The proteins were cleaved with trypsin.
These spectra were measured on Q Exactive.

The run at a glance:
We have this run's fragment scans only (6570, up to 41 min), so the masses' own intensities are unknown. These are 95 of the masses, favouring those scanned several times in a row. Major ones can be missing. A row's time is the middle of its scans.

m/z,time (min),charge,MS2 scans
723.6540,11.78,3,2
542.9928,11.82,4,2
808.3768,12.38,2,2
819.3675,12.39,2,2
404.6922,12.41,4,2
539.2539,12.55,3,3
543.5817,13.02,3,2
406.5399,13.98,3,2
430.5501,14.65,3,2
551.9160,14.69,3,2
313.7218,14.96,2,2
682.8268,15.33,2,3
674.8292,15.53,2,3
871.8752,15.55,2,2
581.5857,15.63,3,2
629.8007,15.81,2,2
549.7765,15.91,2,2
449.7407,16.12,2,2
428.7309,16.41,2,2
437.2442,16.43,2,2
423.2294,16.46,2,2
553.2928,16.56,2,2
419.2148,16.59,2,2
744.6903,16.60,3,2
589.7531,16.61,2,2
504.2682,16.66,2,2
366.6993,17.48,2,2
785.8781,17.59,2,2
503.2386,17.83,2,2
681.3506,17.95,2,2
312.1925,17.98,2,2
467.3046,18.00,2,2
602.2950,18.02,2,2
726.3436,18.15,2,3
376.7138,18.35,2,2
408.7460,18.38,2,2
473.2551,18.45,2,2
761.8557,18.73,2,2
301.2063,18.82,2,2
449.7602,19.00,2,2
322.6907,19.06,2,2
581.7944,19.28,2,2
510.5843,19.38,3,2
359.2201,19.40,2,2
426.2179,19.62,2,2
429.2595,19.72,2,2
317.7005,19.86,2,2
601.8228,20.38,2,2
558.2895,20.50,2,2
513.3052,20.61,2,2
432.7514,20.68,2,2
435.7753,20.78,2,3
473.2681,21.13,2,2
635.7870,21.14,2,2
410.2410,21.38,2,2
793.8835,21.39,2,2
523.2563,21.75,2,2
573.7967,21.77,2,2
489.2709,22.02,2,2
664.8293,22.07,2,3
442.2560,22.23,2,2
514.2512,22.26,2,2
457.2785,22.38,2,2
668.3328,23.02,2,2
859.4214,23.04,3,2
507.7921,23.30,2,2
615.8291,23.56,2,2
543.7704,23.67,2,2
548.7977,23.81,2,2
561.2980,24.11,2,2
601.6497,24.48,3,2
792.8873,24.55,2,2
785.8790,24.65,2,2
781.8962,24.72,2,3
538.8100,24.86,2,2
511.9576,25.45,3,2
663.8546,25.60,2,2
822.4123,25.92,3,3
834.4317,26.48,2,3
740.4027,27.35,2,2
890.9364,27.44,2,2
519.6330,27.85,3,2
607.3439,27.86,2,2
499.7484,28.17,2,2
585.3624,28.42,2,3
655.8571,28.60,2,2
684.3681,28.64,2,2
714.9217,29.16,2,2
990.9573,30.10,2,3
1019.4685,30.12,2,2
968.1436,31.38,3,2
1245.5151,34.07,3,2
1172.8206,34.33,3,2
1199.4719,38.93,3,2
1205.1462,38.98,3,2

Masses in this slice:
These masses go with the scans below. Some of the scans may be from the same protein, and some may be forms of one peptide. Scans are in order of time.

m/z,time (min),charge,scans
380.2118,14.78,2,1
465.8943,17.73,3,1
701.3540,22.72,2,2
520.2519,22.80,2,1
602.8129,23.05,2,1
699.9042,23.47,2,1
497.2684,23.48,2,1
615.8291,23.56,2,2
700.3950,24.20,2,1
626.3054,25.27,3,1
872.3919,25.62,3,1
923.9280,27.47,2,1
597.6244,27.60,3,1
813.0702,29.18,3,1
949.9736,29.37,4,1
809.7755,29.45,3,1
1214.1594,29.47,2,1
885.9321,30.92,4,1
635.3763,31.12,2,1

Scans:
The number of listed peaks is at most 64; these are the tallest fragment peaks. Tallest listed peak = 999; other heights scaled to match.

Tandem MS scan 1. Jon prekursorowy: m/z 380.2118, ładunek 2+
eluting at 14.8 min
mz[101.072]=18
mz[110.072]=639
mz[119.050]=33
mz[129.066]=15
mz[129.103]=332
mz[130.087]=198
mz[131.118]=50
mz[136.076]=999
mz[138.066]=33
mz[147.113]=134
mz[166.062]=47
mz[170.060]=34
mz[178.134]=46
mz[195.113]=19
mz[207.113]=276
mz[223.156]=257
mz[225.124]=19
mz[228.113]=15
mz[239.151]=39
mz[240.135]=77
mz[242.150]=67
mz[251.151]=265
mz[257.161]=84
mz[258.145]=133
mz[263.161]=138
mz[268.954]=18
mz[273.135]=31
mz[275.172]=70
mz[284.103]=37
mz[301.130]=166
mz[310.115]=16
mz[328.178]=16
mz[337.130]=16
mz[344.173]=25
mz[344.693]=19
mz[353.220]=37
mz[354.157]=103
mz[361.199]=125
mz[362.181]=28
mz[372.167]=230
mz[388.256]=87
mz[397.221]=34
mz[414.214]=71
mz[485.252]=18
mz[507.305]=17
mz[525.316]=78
Peak labels: 147.113 y1+, 275.172 y2+, 301.130 b3+, 414.214 b4+, 485.252 b5+, 129.103 y1-H2O+, 130.087 y1-NH3+, 257.161 y2-H2O+, 258.145 y2-NH3+, 273.135 a3+, 101.072 immonium Q
Top candidate: WGGLAQK
Match confidence: 75%
Close rivals: AYHAGLK, probability 10%

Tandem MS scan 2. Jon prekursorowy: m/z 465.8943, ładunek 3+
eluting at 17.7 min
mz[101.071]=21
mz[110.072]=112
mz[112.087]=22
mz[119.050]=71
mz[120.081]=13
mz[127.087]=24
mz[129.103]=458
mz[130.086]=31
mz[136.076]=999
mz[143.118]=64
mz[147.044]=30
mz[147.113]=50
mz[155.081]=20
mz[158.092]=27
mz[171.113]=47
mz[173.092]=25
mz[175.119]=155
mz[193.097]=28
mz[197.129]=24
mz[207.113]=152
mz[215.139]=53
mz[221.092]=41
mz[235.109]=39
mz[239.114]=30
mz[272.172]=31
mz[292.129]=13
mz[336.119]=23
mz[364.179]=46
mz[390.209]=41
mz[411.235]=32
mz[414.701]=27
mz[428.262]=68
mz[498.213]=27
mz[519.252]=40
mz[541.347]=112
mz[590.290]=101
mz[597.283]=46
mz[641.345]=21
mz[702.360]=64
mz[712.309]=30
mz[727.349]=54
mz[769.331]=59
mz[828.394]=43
Peak labels: 175.119 y1+, 390.209 y3+, 519.252 y4+, 590.290 y5+, 727.349 y6+, 364.179 y6++, 828.394 y7+, 414.701 y7++, 235.109 b2+, 158.092 y1-NH3+, 207.113 a2+, 143.118 internal-GI-CO, 171.113 internal-GI, 193.097 internal-YG-CO, 197.129 internal-IT-H2O, 215.139 internal-IT, 221.092 internal-YG, 239.114 internal-TH, 292.129 internal-AYG, 101.071 immonium Q, 110.072 immonium H, 112.087 immonium R-NH3, 136.076 immonium Y
Top candidate: YAYGITHAESQR
Match confidence: 99%

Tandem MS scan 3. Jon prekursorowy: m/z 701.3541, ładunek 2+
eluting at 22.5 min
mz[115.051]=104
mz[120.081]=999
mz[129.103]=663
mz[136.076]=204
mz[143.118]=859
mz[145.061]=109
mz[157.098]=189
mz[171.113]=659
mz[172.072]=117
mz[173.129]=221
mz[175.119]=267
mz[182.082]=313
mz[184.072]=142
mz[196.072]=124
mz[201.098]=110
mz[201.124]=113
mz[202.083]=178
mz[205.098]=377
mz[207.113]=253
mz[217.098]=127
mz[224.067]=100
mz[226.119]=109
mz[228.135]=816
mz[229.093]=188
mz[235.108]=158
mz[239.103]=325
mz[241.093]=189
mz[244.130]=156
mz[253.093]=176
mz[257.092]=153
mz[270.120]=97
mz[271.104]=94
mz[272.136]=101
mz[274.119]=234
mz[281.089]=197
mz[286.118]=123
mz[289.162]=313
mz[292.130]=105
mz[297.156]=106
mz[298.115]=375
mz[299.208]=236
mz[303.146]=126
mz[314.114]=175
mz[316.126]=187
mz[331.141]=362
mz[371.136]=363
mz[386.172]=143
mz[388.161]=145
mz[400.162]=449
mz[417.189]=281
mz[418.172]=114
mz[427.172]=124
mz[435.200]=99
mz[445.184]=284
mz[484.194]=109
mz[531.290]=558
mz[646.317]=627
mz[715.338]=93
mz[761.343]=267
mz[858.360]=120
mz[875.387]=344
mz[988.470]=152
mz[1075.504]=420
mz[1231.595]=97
Peak labels: 175.119 y1+, 289.162 y2+, 531.290 y4+, 646.317 y5+, 761.343 y6+, 875.387 y7+, 988.470 y8+, 1075.504 y9+, 1231.595 y11+, 171.113 b2+, 228.135 b3+, 272.136 y2-NH3+, 858.360 y7-NH3+, 143.118 a2+, 226.119 internal-GVS-H2O, 244.130 internal-GVS
Top candidate: AVGVSLNN(+0.98)DLENR
Match confidence: 99%

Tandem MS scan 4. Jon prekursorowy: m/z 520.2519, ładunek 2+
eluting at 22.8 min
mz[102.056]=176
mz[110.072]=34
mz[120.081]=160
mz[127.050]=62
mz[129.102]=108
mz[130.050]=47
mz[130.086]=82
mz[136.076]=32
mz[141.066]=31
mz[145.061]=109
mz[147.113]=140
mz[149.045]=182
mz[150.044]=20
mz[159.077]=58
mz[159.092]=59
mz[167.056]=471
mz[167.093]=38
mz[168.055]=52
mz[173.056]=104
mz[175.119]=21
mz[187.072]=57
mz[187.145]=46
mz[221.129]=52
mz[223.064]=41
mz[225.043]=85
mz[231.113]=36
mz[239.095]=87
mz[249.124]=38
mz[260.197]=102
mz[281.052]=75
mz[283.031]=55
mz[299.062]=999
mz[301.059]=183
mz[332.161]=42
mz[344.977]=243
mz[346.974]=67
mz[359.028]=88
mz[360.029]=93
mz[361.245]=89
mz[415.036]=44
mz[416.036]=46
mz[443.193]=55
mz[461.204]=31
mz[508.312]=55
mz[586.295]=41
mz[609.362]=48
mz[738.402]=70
Peak labels: 147.113 y1+, 260.197 y2+, 361.245 y3+, 508.312 y4+, 609.362 y5+, 738.402 y6+, 173.056 b2+, 129.102 y1-H2O+, 130.086 y1-NH3+, 145.061 a2+, 102.056 immonium E, 120.081 immonium F
Top candidate: DGEETFTLK
Match confidence: 99%

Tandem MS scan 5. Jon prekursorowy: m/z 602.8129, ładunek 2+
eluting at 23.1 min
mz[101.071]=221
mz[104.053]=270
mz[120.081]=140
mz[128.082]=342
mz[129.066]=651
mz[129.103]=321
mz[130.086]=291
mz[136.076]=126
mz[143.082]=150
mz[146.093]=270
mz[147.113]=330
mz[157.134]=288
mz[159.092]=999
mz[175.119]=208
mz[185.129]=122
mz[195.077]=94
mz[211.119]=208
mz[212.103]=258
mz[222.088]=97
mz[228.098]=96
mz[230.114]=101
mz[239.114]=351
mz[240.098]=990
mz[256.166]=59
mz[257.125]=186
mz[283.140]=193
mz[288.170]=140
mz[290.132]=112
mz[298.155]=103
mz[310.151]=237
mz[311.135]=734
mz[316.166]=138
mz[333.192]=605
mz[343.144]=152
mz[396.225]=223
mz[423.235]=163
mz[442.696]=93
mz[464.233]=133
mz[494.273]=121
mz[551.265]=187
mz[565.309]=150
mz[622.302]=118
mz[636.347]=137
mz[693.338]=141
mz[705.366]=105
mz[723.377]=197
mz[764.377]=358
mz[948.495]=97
Peak labels: 147.113 y1+, 333.192 y2+, 464.233 y3+, 551.265 y4+, 622.302 y5+, 693.338 y6+, 764.377 y7+, 948.495 y9+, 257.125 b2+, 129.103 y1-H2O+, 130.086 y1-NH3+, 316.166 y2-NH3+, 239.114 b2-H2O+, 240.098 b2-NH3+, 310.151 b3-H2O+, 311.135 b3-NH3+, 423.235 b4-H2O+, 494.273 b5-H2O+, 565.309 b6-H2O+, 636.347 b7-H2O+, 723.377 b8-H2O+, 101.071 a1+, 143.082 internal-AA, 157.134 internal-AI-CO, 185.129 internal-AI, 212.103 internal-AAS-H2O, 230.114 internal-AAS, 256.166 internal-AIA, 104.053 immonium M, 159.092 immonium W
Top candidate: QQAIAAASMWK
Match confidence: 99%

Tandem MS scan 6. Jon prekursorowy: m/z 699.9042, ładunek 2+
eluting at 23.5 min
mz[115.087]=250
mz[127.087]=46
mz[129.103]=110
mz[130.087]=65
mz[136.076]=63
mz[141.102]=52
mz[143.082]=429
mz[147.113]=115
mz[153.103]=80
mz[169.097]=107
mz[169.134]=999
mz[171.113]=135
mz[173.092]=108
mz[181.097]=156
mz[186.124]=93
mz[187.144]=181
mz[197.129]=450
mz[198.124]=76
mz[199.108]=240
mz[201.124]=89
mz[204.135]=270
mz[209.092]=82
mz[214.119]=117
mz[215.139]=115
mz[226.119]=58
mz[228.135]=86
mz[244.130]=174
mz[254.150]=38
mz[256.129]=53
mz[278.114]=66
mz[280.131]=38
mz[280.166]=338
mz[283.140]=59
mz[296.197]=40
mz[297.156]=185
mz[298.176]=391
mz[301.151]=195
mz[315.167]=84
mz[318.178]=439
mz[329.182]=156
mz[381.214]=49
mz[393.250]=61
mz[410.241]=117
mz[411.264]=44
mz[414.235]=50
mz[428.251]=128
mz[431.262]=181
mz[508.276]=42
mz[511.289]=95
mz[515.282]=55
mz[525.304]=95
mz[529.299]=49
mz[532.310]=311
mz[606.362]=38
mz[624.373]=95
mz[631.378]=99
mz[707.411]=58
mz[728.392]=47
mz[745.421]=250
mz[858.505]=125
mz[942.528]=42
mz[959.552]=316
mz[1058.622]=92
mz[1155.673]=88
Peak labels: 147.113 y1+, 204.135 y2+, 318.178 y3+, 431.262 y4+, 532.310 y5+, 631.378 y6+, 745.421 y7+, 858.505 y8+, 959.552 y9+, 1058.622 y10+, 1155.673 y11+, 143.082 b2+, 244.130 b3+, 129.103 y1-H2O+, 130.087 y1-NH3+, 186.124 y2-H2O+, 301.151 y3-NH3+, 414.235 y4-NH3+, 515.282 y5-NH3+, 728.392 y7-NH3+, 942.528 y9-NH3+, 226.119 b3-H2O+, 115.087 a2+, 280.166 internal-TPV-H2O, 297.156 internal-NVT-H2O, 298.176 internal-TPV, 315.167 internal-NVT, 329.182 internal-TIN, 428.251 internal-VTIN, 525.304 internal-PVTIN, 624.373 internal-PVTINV
Top candidate: AATPVTINVTINGK
Match confidence: 99%

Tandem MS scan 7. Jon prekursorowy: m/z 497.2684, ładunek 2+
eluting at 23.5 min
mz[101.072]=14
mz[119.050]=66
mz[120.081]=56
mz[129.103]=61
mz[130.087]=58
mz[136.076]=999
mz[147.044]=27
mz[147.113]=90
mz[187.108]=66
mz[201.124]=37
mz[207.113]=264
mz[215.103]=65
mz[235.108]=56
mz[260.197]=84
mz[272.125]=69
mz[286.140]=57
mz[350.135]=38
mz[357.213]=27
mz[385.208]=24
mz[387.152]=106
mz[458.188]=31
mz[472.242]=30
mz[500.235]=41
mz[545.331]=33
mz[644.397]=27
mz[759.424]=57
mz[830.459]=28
Peak labels: 147.113 y1+, 260.197 y2+, 545.331 y5+, 644.397 y6+, 759.424 y7+, 830.459 y8+, 235.108 b2+, 350.135 b3+, 129.103 y1-H2O+, 130.087 y1-NH3+, 207.113 a2+, 187.108 internal-DV-CO, 215.103 internal-DV, 272.125 internal-DVG, 286.140 internal-ADV, 385.208 internal-VGDI, 387.152 internal-DVGD, 136.076 immonium Y
Top candidate: YADVGDIIK
Match confidence: 99%

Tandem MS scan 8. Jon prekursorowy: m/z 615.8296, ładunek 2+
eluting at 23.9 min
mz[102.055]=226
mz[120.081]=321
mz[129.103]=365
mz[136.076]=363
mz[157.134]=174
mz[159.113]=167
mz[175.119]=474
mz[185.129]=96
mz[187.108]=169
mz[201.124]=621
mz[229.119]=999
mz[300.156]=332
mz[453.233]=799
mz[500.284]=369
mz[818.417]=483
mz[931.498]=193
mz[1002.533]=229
Peak labels: 175.119 y1+, 500.284 y4+, 818.417 y7+, 931.498 y8+, 1002.533 y9+, 229.119 b2+, 300.156 b3+, 201.124 a2+, 157.134 internal-AL-CO, 185.129 internal-AL, 102.055 immonium E, 120.081 immonium F
Top candidate: VEALGNFPVER
Match confidence: 99%

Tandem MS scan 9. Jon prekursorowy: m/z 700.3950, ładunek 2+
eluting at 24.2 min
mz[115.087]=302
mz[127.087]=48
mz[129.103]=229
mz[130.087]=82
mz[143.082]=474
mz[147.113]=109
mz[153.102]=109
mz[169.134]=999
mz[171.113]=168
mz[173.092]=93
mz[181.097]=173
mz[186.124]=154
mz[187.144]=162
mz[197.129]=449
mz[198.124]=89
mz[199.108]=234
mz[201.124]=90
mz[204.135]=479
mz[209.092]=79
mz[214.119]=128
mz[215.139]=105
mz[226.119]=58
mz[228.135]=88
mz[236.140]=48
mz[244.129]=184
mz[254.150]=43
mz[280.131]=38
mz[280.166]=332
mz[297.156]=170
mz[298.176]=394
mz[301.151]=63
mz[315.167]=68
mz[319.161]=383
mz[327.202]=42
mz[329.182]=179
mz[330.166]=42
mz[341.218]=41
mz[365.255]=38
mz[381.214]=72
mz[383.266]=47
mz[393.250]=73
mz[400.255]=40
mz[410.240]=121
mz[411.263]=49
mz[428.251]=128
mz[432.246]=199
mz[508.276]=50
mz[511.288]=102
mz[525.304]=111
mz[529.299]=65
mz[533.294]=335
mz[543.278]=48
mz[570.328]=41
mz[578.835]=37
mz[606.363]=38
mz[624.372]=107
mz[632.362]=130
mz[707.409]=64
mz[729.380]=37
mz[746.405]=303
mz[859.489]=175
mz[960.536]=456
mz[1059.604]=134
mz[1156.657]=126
Against scan 6, this peptide measures about 0.98 Da heavier. The peaks in common include scan 6's b2+, b3+, y1+ and y2+. Shifted by that mass: scan 6's y3+ to 319.161, y4+ to 432.246, y5+ to 533.294, y6+ to 632.362, y7+ to 746.405.
Peak labels: 147.113 y1+, 204.135 y2+, 319.161 y3+, 432.246 y4+, 533.294 y5+, 632.362 y6+, 746.405 y7+, 859.489 y8+, 960.536 y9+, 1059.604 y10+, 1156.657 y11+, 578.835 y11++, 143.082 b2+, 244.129 b3+, 129.103 y1-H2O+, 130.087 y1-NH3+, 186.124 y2-H2O+, 301.151 y3-H2O+, 729.380 y7-NH3+, 226.119 b3-H2O+, 115.087 a2+, 169.134 internal-PV-CO, 171.113 internal-TP-CO, 173.092 internal-AT, 181.097 internal-TP-H2O, 187.144 internal-TI-CO, 197.129 internal-PV, 199.108 internal-TP, 201.124 internal-VT, 214.119 internal-NV, 215.139 internal-TI, 228.135 internal-IN, 280.166 internal-TPV-H2O, 297.156 internal-NVT-H2O, 298.176 internal-TPV, 315.167 internal-NVT, 327.202 internal-INV, 329.182 internal-TIN, 330.166 internal-TIN(+0.98), 411.263 internal-PVTI, 428.251 internal-VTIN, 525.304 internal-PVTIN, 624.372 internal-PVTINV
Top candidate: AATPVTINVTIN(+0.98)GK
Match confidence: 99%

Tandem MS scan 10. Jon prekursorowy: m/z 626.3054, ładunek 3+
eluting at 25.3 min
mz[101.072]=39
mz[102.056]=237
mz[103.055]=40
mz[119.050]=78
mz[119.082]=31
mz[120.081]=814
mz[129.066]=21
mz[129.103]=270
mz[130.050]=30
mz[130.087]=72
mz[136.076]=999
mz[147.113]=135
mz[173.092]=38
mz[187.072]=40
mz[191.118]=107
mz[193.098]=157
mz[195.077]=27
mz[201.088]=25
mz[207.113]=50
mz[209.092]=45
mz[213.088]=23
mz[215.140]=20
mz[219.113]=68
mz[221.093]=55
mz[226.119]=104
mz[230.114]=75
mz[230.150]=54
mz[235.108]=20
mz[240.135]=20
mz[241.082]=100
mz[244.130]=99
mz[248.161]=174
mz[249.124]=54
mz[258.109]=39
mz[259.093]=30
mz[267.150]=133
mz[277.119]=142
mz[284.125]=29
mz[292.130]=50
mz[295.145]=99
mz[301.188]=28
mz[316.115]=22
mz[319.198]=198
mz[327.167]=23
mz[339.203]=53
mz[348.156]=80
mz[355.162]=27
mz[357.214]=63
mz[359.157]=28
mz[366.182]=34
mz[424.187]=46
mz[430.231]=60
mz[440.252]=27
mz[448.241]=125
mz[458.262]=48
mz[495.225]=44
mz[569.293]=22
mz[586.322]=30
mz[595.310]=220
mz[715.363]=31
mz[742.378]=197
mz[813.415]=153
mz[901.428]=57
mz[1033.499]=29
Peak labels: 147.113 y1+, 248.161 y2+, 319.198 y3+, 448.241 y4+, 595.310 y5+, 742.378 y6+, 813.415 y7+, 1033.499 y9+, 244.130 b2+, 357.214 b3+, 458.262 b4+, 586.322 b5+, 715.363 b6+, 901.428 b8+, 129.103 y1-H2O+, 130.087 y1-NH3+, 230.150 y2-H2O+, 301.188 y3-H2O+, 430.231 y4-H2O+, 226.119 b2-H2O+, 339.203 b3-H2O+, 440.252 b4-H2O+, 569.293 b5-NH3+, 173.092 internal-AT, 187.072 internal-EG, 191.118 internal-AF-CO, 193.098 internal-GY-CO, 201.088 internal-EA, 207.113 internal-YA-CO, 215.140 internal-IT, 219.113 internal-AF, 221.093 internal-GY, 230.114 internal-TQ, 235.108 internal-YA, 241.082 internal-EE-H2O, 249.124 internal-FE-CO, 258.109 internal-QE, 259.093 internal-EE, 267.150 internal-FF-CO, 277.119 internal-FE, 292.130 internal-GYA, 295.145 internal-FF, 316.115 internal-EEG, 348.156 internal-FEA, 359.157 internal-TQE, 366.182 internal-AFF, 424.187 internal-FFE, 495.225 internal-AFFE, 101.072 immonium Q, 102.056 immonium E, 120.081 immonium F, 136.076 immonium Y
Top candidate: DKITQEEGYAFFEATK
Match confidence: 99%

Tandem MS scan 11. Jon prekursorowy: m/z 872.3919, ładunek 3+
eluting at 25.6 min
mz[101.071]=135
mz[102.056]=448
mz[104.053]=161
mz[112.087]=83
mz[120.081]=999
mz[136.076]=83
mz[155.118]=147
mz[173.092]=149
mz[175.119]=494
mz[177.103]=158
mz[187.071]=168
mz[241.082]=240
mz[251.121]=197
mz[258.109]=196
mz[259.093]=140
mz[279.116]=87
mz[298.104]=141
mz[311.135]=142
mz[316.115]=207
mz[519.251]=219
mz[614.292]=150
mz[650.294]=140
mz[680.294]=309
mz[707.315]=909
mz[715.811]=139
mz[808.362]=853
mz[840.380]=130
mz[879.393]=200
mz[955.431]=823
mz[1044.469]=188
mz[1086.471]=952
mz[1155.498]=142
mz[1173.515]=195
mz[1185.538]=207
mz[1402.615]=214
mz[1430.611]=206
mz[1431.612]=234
Peak labels: 175.119 y1+, 519.251 y4+, 650.294 y5+, 707.315 y6+, 808.362 y7+, 955.431 y8+, 1086.471 y9+, 1185.538 y10+, 614.292 b5+, 840.380 b7+, 1044.469 b9+, 1173.515 b10+, 680.294 b12++, 1430.611 b13+, 715.811 b13++, 251.121 y4-H2O++, 311.135 b3-H2O+, 879.393 b8-H2O+, 1155.498 b10-H2O+, 102.056 a1+, 173.092 a2+, 1402.615 a13+, 187.071 internal-EG, 241.082 internal-EE-H2O, 258.109 internal-QE, 259.093 internal-EE, 279.116 internal-MF, 298.104 internal-EEG-H2O, 316.115 internal-EEG, 101.071 immonium Q, 104.053 immonium M, 112.087 immonium R-NH3, 120.081 immonium F, 1431.612 b13+ M+1
Top candidate: EAQERPEGFEEGAVMFTGMNTER
Match confidence: 99%

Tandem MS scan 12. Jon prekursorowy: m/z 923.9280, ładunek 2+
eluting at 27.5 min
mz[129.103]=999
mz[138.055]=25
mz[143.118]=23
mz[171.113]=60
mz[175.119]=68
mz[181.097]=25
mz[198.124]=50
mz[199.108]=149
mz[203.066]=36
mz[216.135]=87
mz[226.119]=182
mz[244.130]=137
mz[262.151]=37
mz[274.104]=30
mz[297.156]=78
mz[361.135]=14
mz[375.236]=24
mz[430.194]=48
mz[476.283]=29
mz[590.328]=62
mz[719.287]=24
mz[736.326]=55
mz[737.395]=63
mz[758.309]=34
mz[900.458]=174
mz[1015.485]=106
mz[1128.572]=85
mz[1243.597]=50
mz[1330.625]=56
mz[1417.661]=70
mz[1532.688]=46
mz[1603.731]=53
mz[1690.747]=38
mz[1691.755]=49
Peak labels: 175.119 y1+, 262.151 y2+, 375.236 y3+, 476.283 y4+, 590.328 y5+, 737.395 y6+, 900.458 y7+, 1015.485 y8+, 1128.572 y9+, 1243.597 y10+, 1330.625 y11+, 1417.661 y12+, 1532.688 y13+, 1603.731 y14+, 1690.747 y15+, 244.130 b2+, 430.194 b4+, 719.287 b7+, 226.119 b2-H2O+, 297.156 b3-H2O+, 129.103 a1+, 216.135 a2+, 203.066 internal-DS, 274.104 internal-SAD, 361.135 internal-SADS, 1691.755 y15+ M+1
Top candidate: (+57.02)-VSADSSDLDYFNTLSR
Match confidence: 85%

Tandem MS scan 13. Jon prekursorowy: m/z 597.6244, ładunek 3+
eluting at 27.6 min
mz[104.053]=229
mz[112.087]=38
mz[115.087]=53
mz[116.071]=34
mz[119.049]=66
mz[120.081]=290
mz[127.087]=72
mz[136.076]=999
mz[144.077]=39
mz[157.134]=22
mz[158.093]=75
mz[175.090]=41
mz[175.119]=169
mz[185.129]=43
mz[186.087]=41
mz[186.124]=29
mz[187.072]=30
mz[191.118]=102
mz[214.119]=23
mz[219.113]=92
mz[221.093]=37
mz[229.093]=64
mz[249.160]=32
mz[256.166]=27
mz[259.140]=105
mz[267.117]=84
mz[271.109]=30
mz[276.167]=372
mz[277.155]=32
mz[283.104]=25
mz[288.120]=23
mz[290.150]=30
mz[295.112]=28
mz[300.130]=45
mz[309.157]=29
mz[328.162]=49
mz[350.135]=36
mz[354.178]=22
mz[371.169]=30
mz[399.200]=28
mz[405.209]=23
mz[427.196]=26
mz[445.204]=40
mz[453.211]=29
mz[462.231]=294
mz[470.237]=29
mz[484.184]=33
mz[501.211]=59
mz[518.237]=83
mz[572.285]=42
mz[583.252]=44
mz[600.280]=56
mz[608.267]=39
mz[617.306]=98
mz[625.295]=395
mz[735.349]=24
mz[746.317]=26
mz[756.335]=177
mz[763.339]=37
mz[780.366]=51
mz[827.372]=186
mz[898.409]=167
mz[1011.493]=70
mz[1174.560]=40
Peak labels: 175.119 y1+, 276.167 y2+, 405.209 y3+, 462.231 y4+, 625.295 y5+, 756.335 y6+, 827.372 y7+, 898.409 y8+, 1011.493 y9+, 1174.560 y10+, 219.113 b2+, 290.150 b3+, 518.237 b5+, 617.306 b6+, 780.366 b7+, 158.093 y1-NH3+, 259.140 y2-NH3+, 445.204 y4-NH3+, 608.267 y5-NH3+, 501.211 b5-NH3+, 600.280 b6-NH3+, 763.339 b7-NH3+, 191.118 a2+, 157.134 internal-LA-CO, 185.129 internal-LA, 186.087 internal-AN, 186.124 internal-NV-CO, 187.072 internal-GE, 214.119 internal-NV, 221.093 internal-YG, 229.093 internal-NN, 249.160 internal-YL-CO, 256.166 internal-LAA, 267.117 internal-MY-CO, 277.155 internal-YL, 288.120 internal-GET, 295.112 internal-MY, 300.130 internal-ANN, 328.162 internal-NNV, 350.135 internal-YGE, 371.169 internal-AANN, 399.200 internal-ANNV, 104.053 immonium M, 112.087 immonium R-NH3, 120.081 immonium F, 136.076 immonium Y
Top candidate: FAANNVYLAAMYGETR
Match confidence: 99%

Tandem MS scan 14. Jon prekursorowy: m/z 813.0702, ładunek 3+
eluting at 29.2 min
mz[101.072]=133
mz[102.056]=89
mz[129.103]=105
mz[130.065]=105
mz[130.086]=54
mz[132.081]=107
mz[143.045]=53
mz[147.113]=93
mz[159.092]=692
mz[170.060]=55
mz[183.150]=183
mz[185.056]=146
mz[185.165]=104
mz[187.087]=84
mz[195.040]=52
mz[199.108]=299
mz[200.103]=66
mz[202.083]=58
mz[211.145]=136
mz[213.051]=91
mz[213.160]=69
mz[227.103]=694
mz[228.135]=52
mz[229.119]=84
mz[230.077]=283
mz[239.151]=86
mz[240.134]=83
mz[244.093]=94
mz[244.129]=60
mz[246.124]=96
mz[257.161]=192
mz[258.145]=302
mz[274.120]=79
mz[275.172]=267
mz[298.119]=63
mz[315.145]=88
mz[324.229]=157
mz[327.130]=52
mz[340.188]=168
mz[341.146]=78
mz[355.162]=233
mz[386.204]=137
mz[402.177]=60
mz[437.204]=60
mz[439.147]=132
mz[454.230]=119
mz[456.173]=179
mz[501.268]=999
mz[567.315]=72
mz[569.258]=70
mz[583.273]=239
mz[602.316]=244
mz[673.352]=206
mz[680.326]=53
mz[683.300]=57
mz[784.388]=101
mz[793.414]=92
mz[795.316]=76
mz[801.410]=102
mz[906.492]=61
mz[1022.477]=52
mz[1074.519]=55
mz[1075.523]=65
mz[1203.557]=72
Peak labels: 147.113 y1+, 275.172 y2+, 501.268 y4+, 602.316 y5+, 673.352 y6+, 801.410 y7+, 1074.519 y9+, 1203.557 y10+, 230.077 b2+, 327.130 b3+, 456.173 b4+, 569.258 b5+, 683.300 b6+, 1022.477 b9+, 129.103 y1-H2O+, 130.086 y1-NH3+, 257.161 y2-H2O+, 258.145 y2-NH3+, 386.204 y3-H2O+, 784.388 y7-NH3+, 213.051 b2-NH3+, 439.147 b4-NH3+, 795.316 b7-NH3+, 202.083 a2+, 183.150 internal-PI-CO, 185.165 internal-LV-CO, 199.108 internal-TP, 200.103 internal-QA, 211.145 internal-PI, 213.160 internal-LV, 227.103 internal-PE, 228.135 internal-IN, 229.119 internal-VE, 244.093 internal-NE, 246.124 internal-SW-CO, 274.120 internal-SW, 315.145 internal-WQ, 324.229 internal-PIL, 340.188 internal-PEI, 341.146 internal-NPE, 355.162 internal-PEQ, 402.177 internal-SWQ, 454.230 internal-NPEI, 583.273 internal-PEINE, 680.326 internal-PEINEP, 101.072 immonium Q, 102.056 immonium E, 159.092 immonium W, 1075.523 y9+ M+1
Top candidate: DNPEINEPILVESWQATPEQK
Match confidence: 99%

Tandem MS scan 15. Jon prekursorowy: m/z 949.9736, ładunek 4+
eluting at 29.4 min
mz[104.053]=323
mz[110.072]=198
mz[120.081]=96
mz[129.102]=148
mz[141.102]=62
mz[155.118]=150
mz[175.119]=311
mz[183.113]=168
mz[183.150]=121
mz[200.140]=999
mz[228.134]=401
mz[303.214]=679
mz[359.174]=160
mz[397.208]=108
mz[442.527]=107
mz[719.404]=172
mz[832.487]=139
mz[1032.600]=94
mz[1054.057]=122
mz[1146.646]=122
Peak labels: 175.119 y1+, 303.214 y2+, 719.404 y6+, 832.487 y7+, 1032.600 y9+, 1146.646 y10+, 1054.057 y19++, 228.134 b2+, 359.174 b3+, 200.140 a2+, 397.208 internal-PLAD, 104.053 immonium M, 110.072 immonium H, 120.081 immonium F
Top candidate: NLMQSEIYHFAQNNPLADFSSDKNSILTLSDKR
Match confidence: 90%

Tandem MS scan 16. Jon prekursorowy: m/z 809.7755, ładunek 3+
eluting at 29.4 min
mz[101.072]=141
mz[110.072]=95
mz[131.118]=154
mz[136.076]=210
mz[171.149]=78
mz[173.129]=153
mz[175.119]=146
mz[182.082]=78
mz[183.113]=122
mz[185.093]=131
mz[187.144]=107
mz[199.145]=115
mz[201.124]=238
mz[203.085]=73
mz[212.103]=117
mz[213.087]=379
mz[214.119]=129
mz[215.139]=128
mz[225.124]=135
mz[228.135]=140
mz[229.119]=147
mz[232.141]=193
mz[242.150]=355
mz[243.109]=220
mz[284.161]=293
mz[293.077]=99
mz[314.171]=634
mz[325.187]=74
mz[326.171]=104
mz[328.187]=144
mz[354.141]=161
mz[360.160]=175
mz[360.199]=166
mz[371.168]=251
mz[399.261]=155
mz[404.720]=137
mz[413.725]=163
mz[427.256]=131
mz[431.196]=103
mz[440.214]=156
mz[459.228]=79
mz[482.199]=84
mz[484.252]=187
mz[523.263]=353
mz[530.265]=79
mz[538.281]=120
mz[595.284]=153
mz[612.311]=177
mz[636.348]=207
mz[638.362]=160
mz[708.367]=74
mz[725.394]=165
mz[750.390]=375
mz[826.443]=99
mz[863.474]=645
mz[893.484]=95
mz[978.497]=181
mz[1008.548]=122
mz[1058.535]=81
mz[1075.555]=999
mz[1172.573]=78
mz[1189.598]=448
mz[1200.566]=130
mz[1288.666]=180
Peak labels: 175.119 y1+, 232.141 y2+, 360.199 y3+, 523.263 y4+, 636.348 y5+, 750.390 y6+, 863.474 y7+, 978.497 y8+, 1075.555 y9+, 538.281 y9++, 1189.598 y10+, 1288.666 y11+, 242.150 b2+, 484.252 b4+, 612.311 b5+, 725.394 b6+, 826.443 b7+, 1058.535 y9-NH3+, 1172.573 y10-NH3+, 225.124 b2-NH3+, 595.284 b5-NH3+, 708.367 b6-NH3+, 1008.548 b9-H2O+, 173.129 internal-LS-CO, 183.113 internal-LS-H2O, 185.093 internal-PD-CO, 187.144 internal-LT-CO, 201.124 internal-LS, 212.103 internal-NP, 213.087 internal-PD, 214.119 internal-VN, 215.139 internal-LT, 228.135 internal-LN, 229.119 internal-DL, 243.109 internal-QN, 326.171 internal-PDL, 371.168 internal-QNQ, 440.214 internal-NPDL, 101.072 immonium Q, 136.076 immonium Y
Top candidate: IQNQQLTLSIVNPDLNLYQGR
Match confidence: 99%

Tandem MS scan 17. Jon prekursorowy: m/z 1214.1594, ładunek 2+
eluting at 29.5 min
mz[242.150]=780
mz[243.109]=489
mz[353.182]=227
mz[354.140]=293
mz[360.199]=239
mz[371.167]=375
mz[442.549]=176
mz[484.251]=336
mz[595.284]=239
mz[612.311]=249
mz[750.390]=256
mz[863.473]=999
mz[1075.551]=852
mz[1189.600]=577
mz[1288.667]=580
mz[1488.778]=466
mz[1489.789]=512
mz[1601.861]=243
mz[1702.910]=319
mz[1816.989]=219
Same neutral mass as scan 16, in a different charge state and at about the same time. Shared peaks include scan 16's b4+, b5+, y3+, y6+, y7+, y9+, y10+ and y11+.
Peak labels: 360.199 y3+, 750.390 y6+, 863.473 y7+, 1075.551 y9+, 1189.600 y10+, 1288.667 y11+, 1488.778 y13+, 1601.861 y14+, 1702.910 y15+, 242.150 b2+, 484.251 b4+, 612.311 b5+, 595.284 b5-NH3+, 243.109 internal-QN, 371.167 internal-QNQ, 1489.789 y13+ M+1
Top candidate: IQNQQLTLSIVNPDLNLYQGR
Match confidence: 99%

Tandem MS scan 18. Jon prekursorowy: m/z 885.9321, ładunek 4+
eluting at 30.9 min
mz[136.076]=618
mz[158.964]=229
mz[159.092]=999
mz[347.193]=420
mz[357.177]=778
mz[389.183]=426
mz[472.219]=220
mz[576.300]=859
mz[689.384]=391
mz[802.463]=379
Peak labels: 347.193 y3+, 576.300 y5+, 689.384 y6+, 802.463 y7+, 357.177 b3+, 389.183 internal-PYQ, 472.219 internal-GDWL, 136.076 immonium Y, 159.092 immonium W
Top candidate: IENMPYQTTLQQGDWLIDSNGNGYLITQAEK
Match confidence: 60%

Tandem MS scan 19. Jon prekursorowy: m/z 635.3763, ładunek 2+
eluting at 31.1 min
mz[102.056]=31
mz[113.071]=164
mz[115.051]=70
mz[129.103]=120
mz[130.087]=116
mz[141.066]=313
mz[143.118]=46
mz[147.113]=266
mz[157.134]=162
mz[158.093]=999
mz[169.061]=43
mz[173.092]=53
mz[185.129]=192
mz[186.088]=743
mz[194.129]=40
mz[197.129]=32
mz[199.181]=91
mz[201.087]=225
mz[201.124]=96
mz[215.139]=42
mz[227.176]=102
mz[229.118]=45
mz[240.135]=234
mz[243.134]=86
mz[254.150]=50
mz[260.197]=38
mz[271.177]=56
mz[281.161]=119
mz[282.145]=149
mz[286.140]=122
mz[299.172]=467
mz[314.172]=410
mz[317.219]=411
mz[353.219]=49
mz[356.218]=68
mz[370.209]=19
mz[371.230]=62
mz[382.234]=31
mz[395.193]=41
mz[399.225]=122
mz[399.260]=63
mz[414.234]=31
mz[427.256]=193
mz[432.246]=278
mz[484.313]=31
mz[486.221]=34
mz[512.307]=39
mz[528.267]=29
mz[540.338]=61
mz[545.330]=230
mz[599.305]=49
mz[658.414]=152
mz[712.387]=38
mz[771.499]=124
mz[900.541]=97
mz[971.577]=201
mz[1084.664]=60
Peak labels: 147.113 y1+, 260.197 y2+, 317.219 y3+, 432.246 y4+, 545.330 y5+, 658.414 y6+, 771.499 y7+, 900.541 y8+, 971.577 y9+, 1084.664 y10+, 186.088 b2+, 299.172 b3+, 370.209 b4+, 129.103 y1-H2O+, 130.087 y1-NH3+, 414.234 y4-H2O+, 169.061 b2-NH3+, 281.161 b3-H2O+, 282.145 b3-NH3+, 158.093 a2+, 271.177 a3+, 157.134 internal-AL-CO, 173.092 internal-AE-CO, 185.129 internal-AL, 199.181 internal-LI-CO, 201.087 internal-AE, 201.124 internal-ID-CO, 215.139 internal-EL-CO, 227.176 internal-LI, 229.118 internal-ID, 243.134 internal-EL, 286.140 internal-IDG, 314.172 internal-LAE, 356.218 internal-ELI, 399.225 internal-IIDG, 427.256 internal-LAEL, 102.056 immonium E
Top candidate: NALAELIIDGIK
Match confidence: 99%

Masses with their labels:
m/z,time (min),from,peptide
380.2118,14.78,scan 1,WGGLAQK (uncertain)
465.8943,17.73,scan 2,YAYGITHAESQR
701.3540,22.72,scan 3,AVGVSLNN(+0.98)DLENR
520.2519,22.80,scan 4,DGEETFTLK
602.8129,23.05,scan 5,QQAIAAASMWK
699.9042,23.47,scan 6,AATPVTINVTINGK
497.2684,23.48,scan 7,YADVGDIIK
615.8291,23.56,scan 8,VEALGNFPVER
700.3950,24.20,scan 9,AATPVTINVTIN(+0.98)GK
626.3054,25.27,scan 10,DKITQEEGYAFFEATK
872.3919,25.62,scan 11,EAQERPEGFEEGAVMFTGMNTER
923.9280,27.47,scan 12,(+57.02)-VSADSSDLDYFNTLSR
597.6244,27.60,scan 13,FAANNVYLAAMYGETR
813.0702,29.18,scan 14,DNPEINEPILVESWQATPEQK
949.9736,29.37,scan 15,NLMQSEIYHFAQNNPLADFSSDKNSILTLSDKR
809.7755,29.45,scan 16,IQNQQLTLSIVNPDLNLYQGR
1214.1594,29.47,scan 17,IQNQQLTLSIVNPDLNLYQGR
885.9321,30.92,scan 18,IENMPYQTTLQQGDWLIDSNGNGYLITQAEK (uncertain)
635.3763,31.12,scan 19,NALAELIIDGIK